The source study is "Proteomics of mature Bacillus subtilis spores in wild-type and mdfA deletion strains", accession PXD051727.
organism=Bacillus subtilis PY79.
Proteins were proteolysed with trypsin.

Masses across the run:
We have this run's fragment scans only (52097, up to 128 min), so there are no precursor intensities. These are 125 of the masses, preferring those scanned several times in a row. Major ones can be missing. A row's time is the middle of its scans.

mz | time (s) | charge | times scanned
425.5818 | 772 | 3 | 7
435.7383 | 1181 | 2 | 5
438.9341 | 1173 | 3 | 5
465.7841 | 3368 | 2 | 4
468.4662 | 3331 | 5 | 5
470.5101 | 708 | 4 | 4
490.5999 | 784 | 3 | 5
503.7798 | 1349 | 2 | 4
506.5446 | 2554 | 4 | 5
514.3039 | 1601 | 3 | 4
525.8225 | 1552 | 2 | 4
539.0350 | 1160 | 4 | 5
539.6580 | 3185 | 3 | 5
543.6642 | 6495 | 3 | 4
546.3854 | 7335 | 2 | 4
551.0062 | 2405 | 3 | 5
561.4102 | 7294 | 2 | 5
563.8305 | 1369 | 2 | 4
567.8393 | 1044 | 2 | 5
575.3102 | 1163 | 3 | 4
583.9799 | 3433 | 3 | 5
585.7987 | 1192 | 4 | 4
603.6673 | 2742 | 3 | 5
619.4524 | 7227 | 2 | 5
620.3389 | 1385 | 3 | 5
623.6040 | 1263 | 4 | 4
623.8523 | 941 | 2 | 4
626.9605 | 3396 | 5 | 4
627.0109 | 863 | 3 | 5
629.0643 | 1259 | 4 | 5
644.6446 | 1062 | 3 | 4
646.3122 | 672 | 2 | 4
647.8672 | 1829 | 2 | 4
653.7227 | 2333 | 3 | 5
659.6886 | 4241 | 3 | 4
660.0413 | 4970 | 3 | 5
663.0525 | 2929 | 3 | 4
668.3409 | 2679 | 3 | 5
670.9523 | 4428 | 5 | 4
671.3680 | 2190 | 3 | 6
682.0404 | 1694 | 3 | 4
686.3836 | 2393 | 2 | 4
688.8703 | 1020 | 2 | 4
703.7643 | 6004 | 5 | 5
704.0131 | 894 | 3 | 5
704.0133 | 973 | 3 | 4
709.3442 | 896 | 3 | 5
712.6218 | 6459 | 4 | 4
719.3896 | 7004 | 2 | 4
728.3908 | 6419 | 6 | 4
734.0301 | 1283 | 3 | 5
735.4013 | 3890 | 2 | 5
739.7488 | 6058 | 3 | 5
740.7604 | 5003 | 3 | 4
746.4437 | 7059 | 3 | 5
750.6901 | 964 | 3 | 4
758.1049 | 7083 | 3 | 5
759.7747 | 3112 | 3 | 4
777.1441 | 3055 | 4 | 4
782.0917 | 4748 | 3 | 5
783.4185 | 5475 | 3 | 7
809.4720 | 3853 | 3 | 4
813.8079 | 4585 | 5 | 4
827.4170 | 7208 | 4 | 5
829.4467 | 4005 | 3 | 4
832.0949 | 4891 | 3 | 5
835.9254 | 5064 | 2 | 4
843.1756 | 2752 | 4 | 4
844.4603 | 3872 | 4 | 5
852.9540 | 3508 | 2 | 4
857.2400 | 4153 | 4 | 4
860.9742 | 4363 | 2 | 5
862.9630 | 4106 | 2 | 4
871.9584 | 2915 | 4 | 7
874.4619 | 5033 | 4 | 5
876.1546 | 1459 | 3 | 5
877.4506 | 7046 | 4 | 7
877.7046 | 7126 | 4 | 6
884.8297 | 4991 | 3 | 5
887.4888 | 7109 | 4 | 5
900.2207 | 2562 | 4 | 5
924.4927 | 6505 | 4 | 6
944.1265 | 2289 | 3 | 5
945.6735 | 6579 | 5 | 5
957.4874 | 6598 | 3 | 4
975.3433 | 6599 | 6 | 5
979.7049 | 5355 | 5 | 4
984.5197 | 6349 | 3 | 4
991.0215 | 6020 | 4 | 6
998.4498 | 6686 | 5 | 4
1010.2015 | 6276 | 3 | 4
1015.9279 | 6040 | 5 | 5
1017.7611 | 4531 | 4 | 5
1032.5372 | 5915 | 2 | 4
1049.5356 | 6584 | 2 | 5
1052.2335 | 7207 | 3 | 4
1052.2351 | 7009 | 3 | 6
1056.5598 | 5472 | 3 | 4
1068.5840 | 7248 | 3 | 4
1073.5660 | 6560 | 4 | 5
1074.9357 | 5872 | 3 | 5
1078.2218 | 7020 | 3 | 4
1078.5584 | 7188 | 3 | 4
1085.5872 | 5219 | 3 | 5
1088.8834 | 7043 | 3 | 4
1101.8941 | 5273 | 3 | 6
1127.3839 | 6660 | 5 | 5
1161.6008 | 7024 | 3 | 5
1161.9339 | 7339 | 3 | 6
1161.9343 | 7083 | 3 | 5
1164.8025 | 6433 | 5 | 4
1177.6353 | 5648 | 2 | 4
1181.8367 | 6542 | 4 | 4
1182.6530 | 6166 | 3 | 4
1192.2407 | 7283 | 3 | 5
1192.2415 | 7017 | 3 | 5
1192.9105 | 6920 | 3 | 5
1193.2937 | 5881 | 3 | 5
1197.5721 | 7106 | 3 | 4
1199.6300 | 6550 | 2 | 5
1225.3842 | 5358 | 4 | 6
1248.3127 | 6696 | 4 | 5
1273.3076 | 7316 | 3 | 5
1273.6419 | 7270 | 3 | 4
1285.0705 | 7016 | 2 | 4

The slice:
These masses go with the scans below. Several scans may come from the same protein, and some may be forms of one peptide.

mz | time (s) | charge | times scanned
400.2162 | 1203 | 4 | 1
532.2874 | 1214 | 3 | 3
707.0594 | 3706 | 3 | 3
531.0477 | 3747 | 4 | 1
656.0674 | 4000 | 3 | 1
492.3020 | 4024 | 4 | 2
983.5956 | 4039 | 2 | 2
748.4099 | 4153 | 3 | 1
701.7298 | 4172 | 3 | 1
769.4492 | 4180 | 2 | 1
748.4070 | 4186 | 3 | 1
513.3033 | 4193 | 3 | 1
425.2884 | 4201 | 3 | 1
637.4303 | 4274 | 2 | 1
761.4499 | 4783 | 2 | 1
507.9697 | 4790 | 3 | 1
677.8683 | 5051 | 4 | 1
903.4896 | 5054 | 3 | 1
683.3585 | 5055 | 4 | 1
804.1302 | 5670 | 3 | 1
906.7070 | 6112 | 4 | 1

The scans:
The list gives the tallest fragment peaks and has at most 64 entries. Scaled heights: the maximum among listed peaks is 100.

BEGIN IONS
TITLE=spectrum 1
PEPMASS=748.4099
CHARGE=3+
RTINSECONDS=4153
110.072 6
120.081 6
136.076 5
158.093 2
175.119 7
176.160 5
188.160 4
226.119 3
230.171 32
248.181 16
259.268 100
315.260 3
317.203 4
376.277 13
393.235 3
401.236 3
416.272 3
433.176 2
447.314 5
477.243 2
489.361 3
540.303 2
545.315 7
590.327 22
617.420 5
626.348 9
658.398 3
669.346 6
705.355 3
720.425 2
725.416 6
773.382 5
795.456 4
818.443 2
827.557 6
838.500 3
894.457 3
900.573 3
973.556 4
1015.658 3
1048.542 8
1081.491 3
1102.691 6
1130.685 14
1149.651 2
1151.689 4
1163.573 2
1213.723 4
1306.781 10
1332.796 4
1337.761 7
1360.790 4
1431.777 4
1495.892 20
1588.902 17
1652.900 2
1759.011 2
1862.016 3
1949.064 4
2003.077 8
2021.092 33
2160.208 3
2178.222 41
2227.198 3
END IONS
Assigned peaks:
175.119,y1
477.243,y5
590.327,y6
705.355,y7
818.443,y8
317.203,b1
416.272,b2
545.315,b3
658.398,b4
1015.658,b5
1130.685,b6
1652.900,b10
158.093,y1-17
1048.542,y10-64
1163.573,y11-64
1862.016,y15-64
1213.723,b7-64
1360.790,b8-64
1588.902,b10-64
1759.011,b12-64
1102.691,a6
120.081,immonium F
230.171,intact tag
Peptide candidates:
- (tmt)-SVEIK(tmt)DM(ox)FIDIGASSR at M+1, 99%

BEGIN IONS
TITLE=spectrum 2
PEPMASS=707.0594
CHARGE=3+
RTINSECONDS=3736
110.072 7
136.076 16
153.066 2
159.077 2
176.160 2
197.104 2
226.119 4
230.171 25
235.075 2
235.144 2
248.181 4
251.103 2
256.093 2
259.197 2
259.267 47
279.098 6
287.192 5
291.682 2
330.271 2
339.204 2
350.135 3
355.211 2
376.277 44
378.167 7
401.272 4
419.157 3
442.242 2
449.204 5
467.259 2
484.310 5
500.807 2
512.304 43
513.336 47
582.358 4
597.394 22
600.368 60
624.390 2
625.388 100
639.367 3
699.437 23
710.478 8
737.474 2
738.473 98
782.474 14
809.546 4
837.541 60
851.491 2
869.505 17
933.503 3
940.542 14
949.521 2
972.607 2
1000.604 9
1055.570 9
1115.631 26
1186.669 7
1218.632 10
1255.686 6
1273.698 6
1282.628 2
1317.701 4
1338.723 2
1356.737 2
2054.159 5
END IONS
Assigned peaks:
376.277,y1
513.336,y2
600.368,y3
699.437,y4
933.503,y6
467.259,y6^2+
1282.628,y9
287.192,b1
512.304,b3
625.388,b4
738.473,b5
837.541,b6
1000.604,b7
1115.631,b8
1186.669,b9
1273.698,b10
582.358,y3-18
291.682,y3-18^2+
782.474,y5-64
869.505,y6-64
940.542,y7-64
1055.570,y8-64
1218.632,y9-64
1317.701,y10-64
1255.686,b10-18
1356.737,b11-64
259.197,a1
484.310,a3
597.394,a4
710.478,a5
809.546,a6
972.607,a7
159.077,internal-AS
226.119,internal-PQ
235.075,internal-SM(ox)
251.103,internal-YD-28
279.098,internal-YD
339.204,internal-PQI
350.135,internal-YDA
378.167,internal-VYD
449.204,internal-VYDA
110.072,immonium H
136.076,immonium Y
230.171,intact tag
Peptide candidates:
- (tmt)-GPQIIVYDASM(ox)VSHK(tmt), 99%

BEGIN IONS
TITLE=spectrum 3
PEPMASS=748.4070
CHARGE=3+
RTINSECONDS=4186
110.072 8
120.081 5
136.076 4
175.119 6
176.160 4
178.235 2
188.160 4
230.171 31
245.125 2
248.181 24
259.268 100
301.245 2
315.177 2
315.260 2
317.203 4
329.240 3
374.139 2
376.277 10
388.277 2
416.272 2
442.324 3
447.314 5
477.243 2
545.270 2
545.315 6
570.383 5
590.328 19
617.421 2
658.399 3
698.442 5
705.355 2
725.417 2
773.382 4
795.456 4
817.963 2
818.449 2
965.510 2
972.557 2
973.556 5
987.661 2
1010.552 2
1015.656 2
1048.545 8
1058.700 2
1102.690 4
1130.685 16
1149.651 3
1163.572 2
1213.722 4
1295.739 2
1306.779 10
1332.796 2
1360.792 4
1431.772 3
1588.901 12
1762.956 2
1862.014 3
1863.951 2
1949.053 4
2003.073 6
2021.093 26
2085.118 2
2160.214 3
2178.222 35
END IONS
Assigned peaks:
175.119,y1
477.243,y5
590.328,y6
705.355,y7
965.510,y9
317.203,b1
416.272,b2
545.315,b3
658.399,b4
1015.656,b5
1130.685,b6
245.125,y2-17
1048.545,y10-64
1163.572,y11-64
1762.956,y14-64
1213.722,b7-64
1360.792,b8-64
1588.901,b10-64
388.277,a2
987.661,a5
1102.690,a6
120.081,immonium F
230.171,intact tag
Peptide candidates:
- (tmt)-SVEIK(tmt)DM(ox)FIDIGASSR at M+1, 99%

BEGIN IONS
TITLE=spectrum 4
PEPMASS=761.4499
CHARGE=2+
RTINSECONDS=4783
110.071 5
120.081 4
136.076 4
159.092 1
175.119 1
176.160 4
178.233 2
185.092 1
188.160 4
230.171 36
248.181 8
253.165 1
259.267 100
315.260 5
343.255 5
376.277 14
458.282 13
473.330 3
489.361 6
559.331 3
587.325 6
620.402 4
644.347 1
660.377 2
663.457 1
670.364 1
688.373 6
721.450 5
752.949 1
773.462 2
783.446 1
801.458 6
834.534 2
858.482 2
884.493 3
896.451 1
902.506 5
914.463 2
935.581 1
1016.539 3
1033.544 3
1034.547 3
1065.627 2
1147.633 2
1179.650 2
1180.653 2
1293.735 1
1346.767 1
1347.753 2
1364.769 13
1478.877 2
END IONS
Assigned peaks:
376.277,y1
489.361,y2
620.402,y3
721.450,y4
834.534,y5
935.581,y6
1179.650,y8
343.255,b1
458.282,b2
587.325,b3
688.373,b4
801.458,b5
902.506,b6
1033.544,b7
670.364,b4-18
783.446,b5-18
884.493,b6-18
315.260,a1
559.331,a3
660.377,a4
773.462,a5
230.171,intact tag
1034.547,b7 isotope
1180.653,y8 isotope
Peptide candidates:
- (tmt)-LDETLTMLK(tmt), 99%

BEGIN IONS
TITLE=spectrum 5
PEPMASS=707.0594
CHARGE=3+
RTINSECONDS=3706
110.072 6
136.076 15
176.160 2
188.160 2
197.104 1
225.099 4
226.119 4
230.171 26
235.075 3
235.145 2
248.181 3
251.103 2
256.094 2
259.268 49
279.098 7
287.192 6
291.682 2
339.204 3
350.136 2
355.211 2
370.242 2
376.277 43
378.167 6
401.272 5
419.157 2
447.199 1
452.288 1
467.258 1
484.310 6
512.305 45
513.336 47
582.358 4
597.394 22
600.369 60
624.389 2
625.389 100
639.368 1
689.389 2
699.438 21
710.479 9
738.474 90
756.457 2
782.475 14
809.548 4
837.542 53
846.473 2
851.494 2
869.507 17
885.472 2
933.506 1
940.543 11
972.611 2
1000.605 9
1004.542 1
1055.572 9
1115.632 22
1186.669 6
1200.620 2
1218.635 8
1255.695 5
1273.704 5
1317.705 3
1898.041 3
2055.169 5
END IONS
Same precursor as scan 2. Recurring here: that scan's b9, b10, y1, y2, y3, y4, y6 and y6^2+.
Assigned peaks:
376.277,y1
513.336,y2
600.369,y3
699.438,y4
846.473,y5
933.506,y6
467.258,y6^2+
1004.542,y7
287.192,b1
512.305,b3
625.389,b4
738.474,b5
837.542,b6
1000.605,b7
1115.632,b8
1186.669,b9
1273.704,b10
582.358,y3-18
291.682,y3-18^2+
782.475,y5-64
869.507,y6-64
940.543,y7-64
1055.572,y8-64
1218.635,y9-64
1317.705,y10-64
1255.695,b10-18
484.310,a3
597.394,a4
710.479,a5
809.548,a6
972.611,a7
197.104,internal-SH-28
225.099,internal-SH
226.119,internal-PQ
235.075,internal-SM(ox)
251.103,internal-YD-28
279.098,internal-YD
339.204,internal-PQI
350.136,internal-YDA
378.167,internal-VYD
452.288,internal-PQII
110.072,immonium H
136.076,immonium Y
230.171,intact tag
Peptide candidates:
- (tmt)-GPQIIVYDASM(ox)VSHK(tmt), 99%

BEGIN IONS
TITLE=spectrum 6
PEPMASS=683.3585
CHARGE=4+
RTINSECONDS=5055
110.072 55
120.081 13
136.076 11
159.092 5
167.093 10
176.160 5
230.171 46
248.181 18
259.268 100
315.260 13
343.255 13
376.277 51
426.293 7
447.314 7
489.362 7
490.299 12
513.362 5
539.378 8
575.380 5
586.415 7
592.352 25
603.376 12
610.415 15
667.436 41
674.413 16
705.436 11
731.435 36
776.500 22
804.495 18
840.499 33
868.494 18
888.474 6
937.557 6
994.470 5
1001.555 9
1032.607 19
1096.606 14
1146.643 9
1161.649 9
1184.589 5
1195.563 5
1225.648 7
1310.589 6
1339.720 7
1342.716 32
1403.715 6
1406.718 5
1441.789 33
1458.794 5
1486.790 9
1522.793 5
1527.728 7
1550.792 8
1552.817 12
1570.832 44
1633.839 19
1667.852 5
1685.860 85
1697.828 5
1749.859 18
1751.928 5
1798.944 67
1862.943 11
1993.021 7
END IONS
Assigned peaks: no ion series assigned
Peptide candidates: no reliable match

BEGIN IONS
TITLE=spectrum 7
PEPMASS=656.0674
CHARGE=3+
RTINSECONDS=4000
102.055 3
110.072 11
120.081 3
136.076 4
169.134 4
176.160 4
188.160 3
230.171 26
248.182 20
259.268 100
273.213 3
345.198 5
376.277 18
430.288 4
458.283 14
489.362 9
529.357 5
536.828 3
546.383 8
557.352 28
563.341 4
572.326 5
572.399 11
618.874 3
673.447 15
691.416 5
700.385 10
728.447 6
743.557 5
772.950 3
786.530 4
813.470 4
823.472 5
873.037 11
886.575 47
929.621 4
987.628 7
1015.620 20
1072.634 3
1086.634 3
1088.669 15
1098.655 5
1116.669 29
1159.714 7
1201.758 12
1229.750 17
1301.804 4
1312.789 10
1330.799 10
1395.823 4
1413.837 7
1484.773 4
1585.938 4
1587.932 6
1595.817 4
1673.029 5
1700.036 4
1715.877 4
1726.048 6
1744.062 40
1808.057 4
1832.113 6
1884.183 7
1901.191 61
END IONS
Assigned peaks:
376.277,y1
489.362,y2
886.575,b4
1015.620,b5
1116.669,b6
1229.750,b7
1330.799,b8
572.399,y3-64
673.447,y4-64
786.530,y5-64
1098.655,b6-18
1312.789,b8-18
1413.837,b9-64
273.213,a1
743.557,a3
987.628,a5
1088.669,a6
1201.758,a7
102.055,immonium E
230.171,intact tag
Peptide candidates:
- (tmt)-AK(tmt)LDETLTM(ox)LK(tmt), 99%

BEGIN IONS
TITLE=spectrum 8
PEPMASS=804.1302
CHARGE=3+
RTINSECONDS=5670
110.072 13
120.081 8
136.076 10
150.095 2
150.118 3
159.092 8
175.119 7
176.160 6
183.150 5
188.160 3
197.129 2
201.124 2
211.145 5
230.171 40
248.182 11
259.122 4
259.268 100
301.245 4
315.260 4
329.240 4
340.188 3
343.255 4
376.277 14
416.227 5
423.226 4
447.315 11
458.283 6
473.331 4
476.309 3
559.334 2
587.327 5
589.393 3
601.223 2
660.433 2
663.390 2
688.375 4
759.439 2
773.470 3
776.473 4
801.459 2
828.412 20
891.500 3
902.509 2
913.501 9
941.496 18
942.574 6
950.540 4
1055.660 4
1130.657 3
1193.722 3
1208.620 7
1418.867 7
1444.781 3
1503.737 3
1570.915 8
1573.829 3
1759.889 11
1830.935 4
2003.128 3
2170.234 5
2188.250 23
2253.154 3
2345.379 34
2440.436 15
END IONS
Relative to scan 4, this peptide measures about 888.48 Da heavier. Shared peaks include that scan's b1, b2, b3, b4, b5, b6 and y1.
Assigned peaks:
376.277,y1
447.315,y2
663.390,y4
776.473,y5
891.500,y6
343.255,b1
458.283,b2
587.327,b3
688.375,b4
801.459,b5
902.509,b6
1570.915,b10-64
315.260,a1
559.334,a3
230.171,intact tag
Peptide candidates:
- (tmt)-LDETLTM(ox)LK(tmt)DLTDAK(tmt), 90%

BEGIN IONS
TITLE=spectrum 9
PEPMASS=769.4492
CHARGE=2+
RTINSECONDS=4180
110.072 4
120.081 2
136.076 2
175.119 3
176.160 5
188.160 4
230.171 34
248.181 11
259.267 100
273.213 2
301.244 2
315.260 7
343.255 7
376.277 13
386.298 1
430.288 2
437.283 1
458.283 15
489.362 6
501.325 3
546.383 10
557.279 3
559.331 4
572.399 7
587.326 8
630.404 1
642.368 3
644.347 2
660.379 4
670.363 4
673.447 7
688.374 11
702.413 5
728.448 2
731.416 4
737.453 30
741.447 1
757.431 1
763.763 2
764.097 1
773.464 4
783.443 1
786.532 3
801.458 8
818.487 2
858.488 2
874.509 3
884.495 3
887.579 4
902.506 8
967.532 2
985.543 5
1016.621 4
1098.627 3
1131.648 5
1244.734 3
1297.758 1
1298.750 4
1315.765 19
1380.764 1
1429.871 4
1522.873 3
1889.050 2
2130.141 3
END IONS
Relative to scan 4, the neutral mass is about 16.00 Da heavier. Recurring here: scan 4's b1, b2, b3, b4, b5, b6, y1 and y2. Shifted by that mass: that scan's y4 to 737.453.
Assigned peaks:
376.277,y1
489.362,y2
737.453,y4
343.255,b1
458.283,b2
587.326,b3
688.374,b4
801.458,b5
902.506,b6
572.399,y3-64
673.447,y4-64
786.532,y5-64
887.579,y6-64
1016.621,y7-64
1131.648,y8-64
670.363,b4-18
783.443,b5-18
884.495,b6-18
985.543,b7-64
1098.627,b8-64
315.260,a1
430.288,a2
559.331,a3
660.379,a4
773.464,a5
874.509,a6
230.171,intact tag
Peptide candidates:
- (tmt)-LDETLTM(ox)LK(tmt), 99%

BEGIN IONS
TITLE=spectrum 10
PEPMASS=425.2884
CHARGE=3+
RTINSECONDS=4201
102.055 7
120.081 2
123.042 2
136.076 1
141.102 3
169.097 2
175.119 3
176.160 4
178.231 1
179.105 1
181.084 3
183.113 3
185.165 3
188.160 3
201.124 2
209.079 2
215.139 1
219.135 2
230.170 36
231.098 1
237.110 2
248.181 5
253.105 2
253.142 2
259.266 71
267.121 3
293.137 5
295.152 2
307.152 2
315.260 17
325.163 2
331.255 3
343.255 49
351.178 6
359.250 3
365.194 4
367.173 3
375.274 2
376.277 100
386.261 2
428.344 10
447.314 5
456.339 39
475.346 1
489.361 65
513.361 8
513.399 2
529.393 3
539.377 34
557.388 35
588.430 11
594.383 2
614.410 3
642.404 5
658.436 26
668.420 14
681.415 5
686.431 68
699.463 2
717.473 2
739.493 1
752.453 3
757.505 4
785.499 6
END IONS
Assigned peaks:
376.277,y1
489.361,y2
588.430,y3
717.473,y4
343.255,b1
456.339,b2
557.388,b3
686.431,b4
785.499,b5
359.250,y1-17
699.463,y4-18
539.377,b3-18
668.420,b4-18
315.260,a1
428.344,a2
529.393,a3
658.436,a4
757.505,a5
215.139,internal-IT
231.098,internal-TE
102.055,immonium E
230.170,intact tag
Peptide candidates:
- (tmt)-LITEVIK(tmt), 99%

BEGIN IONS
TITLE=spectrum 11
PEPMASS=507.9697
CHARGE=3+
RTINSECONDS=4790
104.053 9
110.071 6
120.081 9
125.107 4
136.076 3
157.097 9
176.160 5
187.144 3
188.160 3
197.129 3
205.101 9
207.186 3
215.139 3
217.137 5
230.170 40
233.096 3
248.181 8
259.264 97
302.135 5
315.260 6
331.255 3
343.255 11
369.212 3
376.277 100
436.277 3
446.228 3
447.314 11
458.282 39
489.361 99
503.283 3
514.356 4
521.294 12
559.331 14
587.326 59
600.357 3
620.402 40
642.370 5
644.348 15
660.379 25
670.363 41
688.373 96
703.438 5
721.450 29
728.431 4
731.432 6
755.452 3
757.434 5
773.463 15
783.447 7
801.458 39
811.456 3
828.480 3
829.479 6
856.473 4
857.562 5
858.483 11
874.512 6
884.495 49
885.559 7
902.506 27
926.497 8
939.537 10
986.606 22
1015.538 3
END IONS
The same neutral mass as scan 4, in a different charge state and at about the same time. Shared peaks include scan 4's b3, b4, b5, b6, y1, y2, y3 and y4.
Assigned peaks:
376.277,y1
489.361,y2
620.402,y3
721.450,y4
343.255,b1
458.282,b2
587.326,b3
688.373,b4
801.458,b5
902.506,b6
703.438,y4-18
670.363,b4-18
783.447,b5-18
884.495,b6-18
1015.538,b7-18
315.260,a1
559.331,a3
660.379,a4
773.463,a5
874.512,a6
187.144,internal-TL-28
197.129,internal-TL-18
205.101,internal-TM-28
215.139,internal-TL
233.096,internal-TM
104.053,immonium M
230.170,intact tag
Peptide candidates:
- (tmt)-LDETLTMLK(tmt), 99%

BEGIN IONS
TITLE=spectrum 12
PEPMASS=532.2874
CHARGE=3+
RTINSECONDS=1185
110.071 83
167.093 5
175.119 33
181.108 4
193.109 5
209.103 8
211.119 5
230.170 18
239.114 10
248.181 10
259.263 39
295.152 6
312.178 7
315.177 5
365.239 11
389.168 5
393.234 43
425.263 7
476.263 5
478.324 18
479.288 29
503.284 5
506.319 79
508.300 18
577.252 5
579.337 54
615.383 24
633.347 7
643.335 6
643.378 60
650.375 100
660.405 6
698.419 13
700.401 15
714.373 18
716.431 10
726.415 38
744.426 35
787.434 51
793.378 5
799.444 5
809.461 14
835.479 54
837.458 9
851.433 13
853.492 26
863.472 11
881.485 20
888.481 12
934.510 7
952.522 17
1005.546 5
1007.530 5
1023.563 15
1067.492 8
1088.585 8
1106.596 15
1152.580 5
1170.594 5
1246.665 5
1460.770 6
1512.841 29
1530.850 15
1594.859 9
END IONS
Assigned peaks:
175.119,y1
312.178,y2
425.263,y3
643.335,y5
714.373,y6
851.433,y7
393.234,b1
506.319,b2
643.378,b3
744.426,b4
881.485,b5
952.522,b6
1023.563,b7
1170.594,b8
295.152,y2-17
508.300,y4-64
579.337,y5-64
650.375,y6-64
787.434,y7-64
888.481,y8-64
726.415,b4-18
863.472,b5-18
934.510,b6-18
1005.546,b7-18
1106.596,b8-64
1152.580,b8-18
365.239,a1
478.324,a2
615.383,a3
716.431,a4
853.492,a5
1594.859,prec
181.108,internal-HA-28
209.103,internal-HA
211.119,internal-HT-28
239.114,internal-HT
110.071,immonium H
230.170,intact tag
Peptide candidates:
- (tmt)-YIHTHAAM(ox)LHR, 99%

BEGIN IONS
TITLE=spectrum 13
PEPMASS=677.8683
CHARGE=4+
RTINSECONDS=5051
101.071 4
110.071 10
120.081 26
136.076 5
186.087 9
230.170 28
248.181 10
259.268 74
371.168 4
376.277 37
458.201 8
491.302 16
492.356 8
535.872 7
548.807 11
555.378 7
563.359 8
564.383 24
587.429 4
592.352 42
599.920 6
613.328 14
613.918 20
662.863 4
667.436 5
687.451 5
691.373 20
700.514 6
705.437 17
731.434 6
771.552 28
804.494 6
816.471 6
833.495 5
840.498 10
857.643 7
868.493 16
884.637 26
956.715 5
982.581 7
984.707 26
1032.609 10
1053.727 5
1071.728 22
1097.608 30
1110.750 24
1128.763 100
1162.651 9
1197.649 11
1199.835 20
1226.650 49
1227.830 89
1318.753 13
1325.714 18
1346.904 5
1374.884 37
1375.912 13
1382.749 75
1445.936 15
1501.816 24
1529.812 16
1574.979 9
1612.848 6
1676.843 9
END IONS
Assigned peaks:
376.277,y1
491.302,y2
592.352,y3
705.437,y4
833.495,y5
1612.848,y12
731.434,b5
868.493,b6
548.807,b8^2+
613.328,b9^2+
662.863,b10^2+
691.373,b11^2+
816.471,y5-17
667.436,b5-64
804.494,b6-64
1032.609,b8-64
840.498,a6
101.071,immonium Q
110.071,immonium H
120.081,immonium F
230.170,intact tag
Peptide candidates:
- (tmt)-IM(ox)IAGHLDEVGFM(ox)VTQITDK(tmt), 99%

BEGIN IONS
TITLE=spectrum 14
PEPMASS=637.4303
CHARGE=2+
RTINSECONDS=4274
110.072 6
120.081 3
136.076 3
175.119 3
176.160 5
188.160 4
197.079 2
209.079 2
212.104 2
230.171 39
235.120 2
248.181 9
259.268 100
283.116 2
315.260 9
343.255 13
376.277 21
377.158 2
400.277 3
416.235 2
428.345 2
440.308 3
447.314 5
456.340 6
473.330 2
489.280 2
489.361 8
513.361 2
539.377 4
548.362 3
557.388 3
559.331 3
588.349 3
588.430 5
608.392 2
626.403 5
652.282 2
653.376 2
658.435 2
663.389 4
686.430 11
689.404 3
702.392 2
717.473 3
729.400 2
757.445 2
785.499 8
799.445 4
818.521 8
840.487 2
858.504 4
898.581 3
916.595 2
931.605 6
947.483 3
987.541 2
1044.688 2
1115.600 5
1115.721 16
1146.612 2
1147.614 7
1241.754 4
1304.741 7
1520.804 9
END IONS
Same neutral mass as scan 10, in a different charge state. Recurring here: scan 10's b2, b3, b4, b5, y1, y2, y3 and y4.
Assigned peaks:
376.277,y1
489.361,y2
588.430,y3
717.473,y4
818.521,y5
931.605,y6
343.255,b1
456.340,b2
557.388,b3
686.430,b4
785.499,b5
898.581,b6
539.377,b3-18
315.260,a1
428.345,a2
658.435,a4
230.171,intact tag
Peptide candidates:
- (tmt)-LITEVIK(tmt), 99%

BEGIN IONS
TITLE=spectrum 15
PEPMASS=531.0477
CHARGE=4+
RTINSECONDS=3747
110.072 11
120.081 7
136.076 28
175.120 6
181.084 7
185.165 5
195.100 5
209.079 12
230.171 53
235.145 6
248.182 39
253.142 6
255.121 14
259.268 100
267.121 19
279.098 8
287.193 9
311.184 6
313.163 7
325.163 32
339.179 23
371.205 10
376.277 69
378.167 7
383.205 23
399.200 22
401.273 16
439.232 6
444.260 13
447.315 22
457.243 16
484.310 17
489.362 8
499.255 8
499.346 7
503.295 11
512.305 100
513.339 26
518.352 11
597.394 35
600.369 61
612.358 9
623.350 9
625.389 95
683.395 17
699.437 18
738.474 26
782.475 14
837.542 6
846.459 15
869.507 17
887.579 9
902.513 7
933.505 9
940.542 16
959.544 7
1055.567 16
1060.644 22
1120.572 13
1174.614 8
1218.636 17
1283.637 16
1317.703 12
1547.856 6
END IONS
Assigned peaks:
376.277,y1
513.339,y2
600.369,y3
699.437,y4
933.505,y6
287.193,b1
512.305,b3
625.389,b4
738.474,b5
837.542,b6
782.475,y5-64
869.507,y6-64
940.542,y7-64
1055.567,y8-64
1218.636,y9-64
1317.703,y10-64
484.310,a3
597.394,a4
378.167,internal-VYD
110.072,immonium H
136.076,immonium Y
230.171,intact tag
Peptide candidates:
- (tmt)-GPQIIVYDASM(ox)VSHK(tmt) at M+2, 99%

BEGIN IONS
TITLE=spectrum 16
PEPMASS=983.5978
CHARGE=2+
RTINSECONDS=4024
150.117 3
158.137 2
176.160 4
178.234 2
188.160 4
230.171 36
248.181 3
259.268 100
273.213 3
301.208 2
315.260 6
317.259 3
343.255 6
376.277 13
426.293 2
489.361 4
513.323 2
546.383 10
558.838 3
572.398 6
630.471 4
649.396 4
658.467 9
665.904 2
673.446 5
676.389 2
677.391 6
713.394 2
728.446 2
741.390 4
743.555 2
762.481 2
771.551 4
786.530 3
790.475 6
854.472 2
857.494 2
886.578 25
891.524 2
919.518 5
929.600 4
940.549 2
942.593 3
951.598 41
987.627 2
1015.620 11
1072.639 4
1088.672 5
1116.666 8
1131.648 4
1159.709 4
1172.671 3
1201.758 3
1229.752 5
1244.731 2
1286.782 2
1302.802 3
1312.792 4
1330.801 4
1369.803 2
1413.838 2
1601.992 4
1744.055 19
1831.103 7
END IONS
The same neutral mass as scan 7, in a different charge state and at about the same time. The peaks in common include scan 7's b4, b5, b6, b7, b8, y1 and y2.
Assigned peaks:
376.277,y1
489.361,y2
301.208,b1
658.467,b2
771.551,b3
886.578,b4
1015.620,b5
1116.666,b6
558.838,b6^2+
1229.752,b7
1330.801,b8
665.904,b8^2+
572.398,y3-64
673.446,y4-64
786.530,y5-64
1131.648,y8-64
1244.731,y9-64
1601.992,y10-64
1312.792,b8-18
1413.838,b9-64
273.213,a1
630.471,a2
743.555,a3
987.627,a5
1088.672,a6
1201.758,a7
1302.802,a8
951.598,prec-64^2+
230.171,intact tag
Peptide candidates:
- (tmt)-AK(tmt)LDETLTM(ox)LK(tmt), 99%

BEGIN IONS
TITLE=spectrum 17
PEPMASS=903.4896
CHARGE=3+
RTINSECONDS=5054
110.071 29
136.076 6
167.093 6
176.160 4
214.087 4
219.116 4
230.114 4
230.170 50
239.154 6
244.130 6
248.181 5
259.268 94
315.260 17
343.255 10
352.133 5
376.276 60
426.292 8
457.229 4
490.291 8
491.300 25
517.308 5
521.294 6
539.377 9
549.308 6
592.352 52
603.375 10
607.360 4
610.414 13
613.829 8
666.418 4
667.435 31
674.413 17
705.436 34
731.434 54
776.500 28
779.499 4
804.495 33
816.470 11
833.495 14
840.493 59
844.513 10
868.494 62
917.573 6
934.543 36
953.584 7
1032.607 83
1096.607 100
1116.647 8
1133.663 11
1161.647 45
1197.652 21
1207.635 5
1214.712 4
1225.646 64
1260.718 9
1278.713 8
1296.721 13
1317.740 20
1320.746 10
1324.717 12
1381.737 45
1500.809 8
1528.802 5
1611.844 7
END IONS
The same neutral mass as scan 13, at another charge and at about the same time. Shared peaks include scan 13's b5, b6, y1, y2, y3, y4 and y5.
Assigned peaks:
376.276,y1
491.300,y2
592.352,y3
705.436,y4
833.495,y5
934.543,y6
517.308,y7^2+
343.255,b1
490.291,b2
603.375,b3
674.413,b4
731.434,b5
868.494,b6
1096.607,b8
1225.646,b9
1324.717,b10
1381.737,b11
1528.802,b12
816.470,y5-17
1116.647,y8-64
1320.746,y10-64
426.292,b2-64
539.377,b3-64
610.414,b4-64
667.435,b5-64
804.495,b6-64
1032.607,b8-64
1161.647,b9-64
1207.635,b9-18
1260.718,b10-64
1317.740,b11-64
1611.844,b13-64
315.260,a1
840.493,a6
1197.652,a9
1296.721,a10
1500.809,a12
230.114,internal-TQ
352.133,internal-GFM(ox)
457.229,internal-LDEV
110.071,immonium H
230.170,intact tag
Peptide candidates:
- (tmt)-IM(ox)IAGHLDEVGFM(ox)VTQITDK(tmt), 99%

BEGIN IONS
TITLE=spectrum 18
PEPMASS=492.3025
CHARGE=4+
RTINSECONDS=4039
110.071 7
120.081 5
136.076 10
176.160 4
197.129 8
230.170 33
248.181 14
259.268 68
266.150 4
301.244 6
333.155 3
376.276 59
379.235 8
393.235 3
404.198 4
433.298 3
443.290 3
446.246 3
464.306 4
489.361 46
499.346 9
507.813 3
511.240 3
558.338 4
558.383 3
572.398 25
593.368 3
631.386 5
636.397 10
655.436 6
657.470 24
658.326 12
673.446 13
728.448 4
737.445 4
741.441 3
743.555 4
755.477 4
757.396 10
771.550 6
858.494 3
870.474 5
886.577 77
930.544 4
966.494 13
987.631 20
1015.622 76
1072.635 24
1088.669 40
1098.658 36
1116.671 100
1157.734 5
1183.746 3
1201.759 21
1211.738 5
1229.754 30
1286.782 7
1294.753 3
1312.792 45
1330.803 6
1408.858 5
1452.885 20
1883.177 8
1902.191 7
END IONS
The same neutral mass as scan 16, in a different charge state and at about the same time. Recurring here: that scan's b3, b4, b5, b6, b7, b8, y1 and y2.
Assigned peaks:
376.276,y1
489.361,y2
636.397,y3
737.445,y4
771.550,b3
886.577,b4
1015.622,b5
1116.671,b6
1229.754,b7
1330.803,b8
572.398,y3-64
673.446,y4-64
1098.658,b6-18
1211.738,b7-18
1312.792,b8-18
743.555,a3
987.631,a5
1088.669,a6
1201.759,a7
230.170,intact tag
Peptide candidates:
- (tmt)-AK(tmt)LDETLTM(ox)LK(tmt), 99%

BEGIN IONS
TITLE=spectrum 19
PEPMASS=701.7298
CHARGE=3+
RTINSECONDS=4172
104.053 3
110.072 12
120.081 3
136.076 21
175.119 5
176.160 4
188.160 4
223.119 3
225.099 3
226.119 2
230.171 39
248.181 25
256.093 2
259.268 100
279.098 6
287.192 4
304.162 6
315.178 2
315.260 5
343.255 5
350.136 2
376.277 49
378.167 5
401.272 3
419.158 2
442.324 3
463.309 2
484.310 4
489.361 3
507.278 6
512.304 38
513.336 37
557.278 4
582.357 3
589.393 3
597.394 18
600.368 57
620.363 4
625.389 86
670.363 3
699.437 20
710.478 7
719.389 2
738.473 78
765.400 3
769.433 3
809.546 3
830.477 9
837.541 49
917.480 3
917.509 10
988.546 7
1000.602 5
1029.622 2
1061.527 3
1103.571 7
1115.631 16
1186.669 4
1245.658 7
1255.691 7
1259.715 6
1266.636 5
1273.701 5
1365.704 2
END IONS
Against scan 2, the neutral mass is about 15.99 Da lighter. Shared peaks include that scan's b7, b8, b9, b10, y1, y2, y3 and y4. Shifted by that mass: that scan's y6 to 917.509, y9 to 1266.636.
Assigned peaks:
376.277,y1
513.336,y2
600.368,y3
699.437,y4
830.477,y5
917.509,y6
988.546,y7
1103.571,y8
1266.636,y9
1365.704,y10
287.192,b1
512.304,b3
625.389,b4
738.473,b5
837.541,b6
1000.602,b7
1115.631,b8
1186.669,b9
1273.701,b10
582.357,y3-18
1255.691,b10-18
484.310,a3
597.394,a4
710.478,a5
809.546,a6
225.099,internal-SH
226.119,internal-PQ
279.098,internal-YD
350.136,internal-YDA
378.167,internal-VYD
104.053,immonium M
110.072,immonium H
136.076,immonium Y
230.171,intact tag
Peptide candidates:
- (tmt)-GPQIIVYDASMVSHK(tmt), 99%

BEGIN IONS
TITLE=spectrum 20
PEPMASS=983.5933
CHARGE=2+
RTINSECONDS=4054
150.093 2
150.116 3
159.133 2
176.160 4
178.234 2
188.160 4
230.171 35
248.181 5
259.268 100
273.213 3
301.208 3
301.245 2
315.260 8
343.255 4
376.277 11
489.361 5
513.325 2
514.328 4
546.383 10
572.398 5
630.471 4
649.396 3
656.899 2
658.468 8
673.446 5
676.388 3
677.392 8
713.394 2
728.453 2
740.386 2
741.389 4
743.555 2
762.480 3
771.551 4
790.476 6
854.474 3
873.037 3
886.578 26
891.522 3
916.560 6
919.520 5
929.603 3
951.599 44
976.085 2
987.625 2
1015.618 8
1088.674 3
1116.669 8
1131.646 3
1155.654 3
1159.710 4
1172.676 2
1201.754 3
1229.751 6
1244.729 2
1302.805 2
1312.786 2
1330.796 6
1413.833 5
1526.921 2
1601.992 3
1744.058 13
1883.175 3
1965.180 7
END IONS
Same neutral mass as scan 7, at another charge. Shared peaks include scan 7's b4, b5, b6, b7, b8, y1 and y2.
Assigned peaks:
376.277,y1
489.361,y2
301.208,b1
658.468,b2
771.551,b3
886.578,b4
1015.618,b5
1116.669,b6
1229.751,b7
1330.796,b8
572.398,y3-64
673.446,y4-64
1131.646,y8-64
1244.729,y9-64
1601.992,y10-64
1312.786,b8-18
656.899,b8-18^2+
1413.833,b9-64
1526.921,b10-64
273.213,a1
630.471,a2
743.555,a3
987.625,a5
1088.674,a6
1201.754,a7
1302.805,a8
951.599,prec-64^2+
230.171,intact tag
Peptide candidates:
- (tmt)-AK(tmt)LDETLTM(ox)LK(tmt), 99%

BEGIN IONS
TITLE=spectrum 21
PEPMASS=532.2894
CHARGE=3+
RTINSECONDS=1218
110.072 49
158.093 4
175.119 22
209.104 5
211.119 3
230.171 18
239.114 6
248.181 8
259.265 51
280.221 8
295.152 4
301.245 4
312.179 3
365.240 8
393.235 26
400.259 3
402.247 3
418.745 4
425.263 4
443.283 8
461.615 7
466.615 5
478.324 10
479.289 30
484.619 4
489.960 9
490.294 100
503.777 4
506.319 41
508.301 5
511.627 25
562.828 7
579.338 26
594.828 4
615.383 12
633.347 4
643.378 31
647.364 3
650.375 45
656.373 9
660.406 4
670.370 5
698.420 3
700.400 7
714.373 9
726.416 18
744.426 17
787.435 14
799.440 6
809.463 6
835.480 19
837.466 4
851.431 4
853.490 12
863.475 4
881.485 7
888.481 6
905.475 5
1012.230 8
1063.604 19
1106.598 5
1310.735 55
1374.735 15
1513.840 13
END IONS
The same precursor as scan 12. The peaks in common include scan 12's b3, b4, b5, y1, y2, y3, y6 and y7.
Assigned peaks:
175.119,y1
312.179,y2
425.263,y3
714.373,y6
851.431,y7
393.235,b1
506.319,b2
643.378,b3
744.426,b4
881.485,b5
158.093,y1-17
295.152,y2-17
508.301,y4-64
579.338,y5-64
650.375,y6-64
787.435,y7-64
888.481,y8-64
726.416,b4-18
863.475,b5-18
1106.598,b8-64
365.240,a1
478.324,a2
615.383,a3
853.490,a5
110.072,immonium H
230.171,intact tag
Peptide candidates:
- (tmt)-YIHTHAAM(ox)LHR, 99%

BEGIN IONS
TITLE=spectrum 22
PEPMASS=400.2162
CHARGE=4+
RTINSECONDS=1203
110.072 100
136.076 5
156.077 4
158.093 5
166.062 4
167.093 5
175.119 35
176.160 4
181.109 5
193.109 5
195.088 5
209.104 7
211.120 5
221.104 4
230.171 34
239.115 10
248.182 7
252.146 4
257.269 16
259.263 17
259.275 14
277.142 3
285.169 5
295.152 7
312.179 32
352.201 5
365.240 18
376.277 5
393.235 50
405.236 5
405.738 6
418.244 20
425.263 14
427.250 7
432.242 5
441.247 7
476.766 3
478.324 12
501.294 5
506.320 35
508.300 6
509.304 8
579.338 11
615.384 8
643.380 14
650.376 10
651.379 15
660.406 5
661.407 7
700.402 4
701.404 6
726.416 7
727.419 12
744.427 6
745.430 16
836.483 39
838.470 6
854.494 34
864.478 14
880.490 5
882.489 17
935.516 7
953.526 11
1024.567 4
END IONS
Assigned peaks:
175.119,y1
312.179,y2
425.263,y3
393.235,b1
506.320,b2
643.380,b3
744.427,b4
441.247,b5^2+
476.766,b6^2+
158.093,y1-17
295.152,y2-17
508.300,y4-64
579.338,y5-64
650.376,y6-64
726.416,b4-18
432.242,b5-18^2+
365.240,a1
478.324,a2
615.384,a3
181.109,internal-HA-28
209.104,internal-HA
211.120,internal-HT-28
221.104,internal-HT-18
239.115,internal-HT
352.201,internal-IHT
110.072,immonium H
136.076,immonium Y
230.171,intact tag
509.304,y4-64 isotope
651.379,y6-64 isotope
727.419,b4-18 isotope
745.430,b4 isotope
Peptide candidates:
- (tmt)-YIHTHAAM(ox)LHR at M+3, 90%

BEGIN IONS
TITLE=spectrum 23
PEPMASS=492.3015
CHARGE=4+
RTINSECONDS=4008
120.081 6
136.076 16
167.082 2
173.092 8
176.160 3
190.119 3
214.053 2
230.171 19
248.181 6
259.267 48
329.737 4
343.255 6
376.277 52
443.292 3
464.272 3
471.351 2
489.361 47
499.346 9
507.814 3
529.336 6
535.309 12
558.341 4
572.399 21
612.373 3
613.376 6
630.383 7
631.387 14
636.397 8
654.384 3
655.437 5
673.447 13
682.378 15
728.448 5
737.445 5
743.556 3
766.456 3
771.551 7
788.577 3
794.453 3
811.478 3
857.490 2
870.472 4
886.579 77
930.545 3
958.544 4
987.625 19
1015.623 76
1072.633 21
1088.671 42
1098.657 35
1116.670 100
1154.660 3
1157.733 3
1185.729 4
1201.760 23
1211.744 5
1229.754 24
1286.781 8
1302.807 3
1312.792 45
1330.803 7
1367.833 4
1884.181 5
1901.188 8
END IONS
Same neutral mass as scan 7, in a different charge state and at about the same time. Recurring here: that scan's b4, b5, b6, b7, b8, y1 and y2.
Assigned peaks:
376.277,y1
489.361,y2
636.397,y3
737.445,y4
329.737,b2^2+
771.551,b3
886.579,b4
1015.623,b5
1116.670,b6
1229.754,b7
1330.803,b8
471.351,y2-18
572.399,y3-64
673.447,y4-64
1098.657,b6-18
1211.744,b7-18
1312.792,b8-18
743.556,a3
987.625,a5
1088.671,a6
1201.760,a7
1302.807,a8
230.171,intact tag
Peptide candidates:
- (tmt)-AK(tmt)LDETLTM(ox)LK(tmt), 99%

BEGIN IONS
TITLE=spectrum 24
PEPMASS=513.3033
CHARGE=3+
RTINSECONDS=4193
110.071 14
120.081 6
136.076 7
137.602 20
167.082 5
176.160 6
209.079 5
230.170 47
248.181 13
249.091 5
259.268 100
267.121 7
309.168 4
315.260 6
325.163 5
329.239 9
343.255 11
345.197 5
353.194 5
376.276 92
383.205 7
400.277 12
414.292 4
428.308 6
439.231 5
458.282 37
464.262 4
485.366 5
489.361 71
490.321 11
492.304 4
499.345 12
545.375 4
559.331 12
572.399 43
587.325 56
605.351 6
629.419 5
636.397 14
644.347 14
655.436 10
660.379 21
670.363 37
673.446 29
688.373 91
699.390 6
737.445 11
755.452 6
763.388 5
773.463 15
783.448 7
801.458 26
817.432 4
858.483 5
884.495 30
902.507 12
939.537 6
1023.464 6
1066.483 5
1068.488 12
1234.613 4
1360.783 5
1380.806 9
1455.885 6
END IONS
The same neutral mass as scan 9, in a different charge state and at about the same time. Recurring here: scan 9's b2, b3, b4, b5, b6, y1, y2 and y4.
Assigned peaks:
376.276,y1
489.361,y2
636.397,y3
737.445,y4
343.255,b1
458.282,b2
587.325,b3
688.373,b4
801.458,b5
902.507,b6
572.399,y3-64
673.446,y4-64
670.363,b4-18
783.448,b5-18
884.495,b6-18
315.260,a1
559.331,a3
660.379,a4
773.463,a5
249.091,internal-TM(ox)
230.170,intact tag
Peptide candidates:
- (tmt)-LDETLTM(ox)LK(tmt), 99%

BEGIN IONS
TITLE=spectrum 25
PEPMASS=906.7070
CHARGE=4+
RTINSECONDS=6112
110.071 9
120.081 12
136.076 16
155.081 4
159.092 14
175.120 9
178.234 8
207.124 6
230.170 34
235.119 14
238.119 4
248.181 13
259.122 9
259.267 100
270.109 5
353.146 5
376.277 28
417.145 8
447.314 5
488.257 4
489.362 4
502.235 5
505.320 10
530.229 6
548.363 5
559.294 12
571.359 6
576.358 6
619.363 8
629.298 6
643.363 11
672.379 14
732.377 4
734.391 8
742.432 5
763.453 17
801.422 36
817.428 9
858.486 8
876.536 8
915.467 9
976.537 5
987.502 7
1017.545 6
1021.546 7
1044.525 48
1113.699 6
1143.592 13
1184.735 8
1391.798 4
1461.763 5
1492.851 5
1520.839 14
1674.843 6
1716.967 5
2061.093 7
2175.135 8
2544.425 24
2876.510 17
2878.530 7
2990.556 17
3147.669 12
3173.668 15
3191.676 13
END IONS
Assigned peaks:
376.277,y1
505.320,y2
619.363,y3
488.257,b2
559.294,b3
672.379,b4
801.422,b5
987.502,b6
1044.525,b7
1143.592,b8
270.109,internal-PGD
110.071,immonium H
120.081,immonium F
159.092,immonium W
230.170,intact tag
Peptide candidates:
- (tmt)-EEALEWGVFPGDMIVPHFEFTVMNNEK(tmt), 90%

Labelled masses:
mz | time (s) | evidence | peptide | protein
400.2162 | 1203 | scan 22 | (tmt)-YIHTHAAM(ox)LHR at M+3 | ysdC
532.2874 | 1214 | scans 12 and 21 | (tmt)-YIHTHAAM(ox)LHR | ysdC
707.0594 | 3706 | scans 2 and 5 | (tmt)-GPQIIVYDASM(ox)VSHK(tmt) | ysdC
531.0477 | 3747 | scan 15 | (tmt)-GPQIIVYDASM(ox)VSHK(tmt) at M+2 | ysdC
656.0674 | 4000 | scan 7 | (tmt)-AK(tmt)LDETLTM(ox)LK(tmt) | ysdC
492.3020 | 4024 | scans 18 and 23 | (tmt)-AK(tmt)LDETLTM(ox)LK(tmt) | ysdC
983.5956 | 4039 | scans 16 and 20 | (tmt)-AK(tmt)LDETLTM(ox)LK(tmt) | ysdC
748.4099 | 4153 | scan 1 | (tmt)-SVEIK(tmt)DM(ox)FIDIGASSR at M+1 | ysdC
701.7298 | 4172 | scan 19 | (tmt)-GPQIIVYDASMVSHK(tmt) | ysdC
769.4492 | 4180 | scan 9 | (tmt)-LDETLTM(ox)LK(tmt) | ysdC
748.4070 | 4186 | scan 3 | (tmt)-SVEIK(tmt)DM(ox)FIDIGASSR at M+1 | ysdC
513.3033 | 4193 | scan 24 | (tmt)-LDETLTM(ox)LK(tmt) | ysdC
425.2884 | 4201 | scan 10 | (tmt)-LITEVIK(tmt) | ysdC
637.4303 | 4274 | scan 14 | (tmt)-LITEVIK(tmt) | ysdC
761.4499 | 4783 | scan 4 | (tmt)-LDETLTMLK(tmt) | ysdC
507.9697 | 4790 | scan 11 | (tmt)-LDETLTMLK(tmt) | ysdC
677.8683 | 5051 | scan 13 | (tmt)-IM(ox)IAGHLDEVGFM(ox)VTQITDK(tmt) | ysdC
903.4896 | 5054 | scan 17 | (tmt)-IM(ox)IAGHLDEVGFM(ox)VTQITDK(tmt) | ysdC
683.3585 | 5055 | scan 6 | unassigned | -
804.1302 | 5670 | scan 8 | (tmt)-LDETLTM(ox)LK(tmt)DLTDAK(tmt) | ysdC
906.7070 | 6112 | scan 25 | (tmt)-EEALEWGVFPGDMIVPHFEFTVMNNEK(tmt) | a variant or close relative of ysdC

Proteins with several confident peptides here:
- Scans 1, 2, 3, 4, 5, 7, 8, 9, 10, 11, 12, 13, 14, 15, 16, 17, 18, 19, 20, 21, 22, 23, 24 and 25: 9 peptides of Putative aminopeptidase YsdC (ysdC, P94521) or of its close relatives.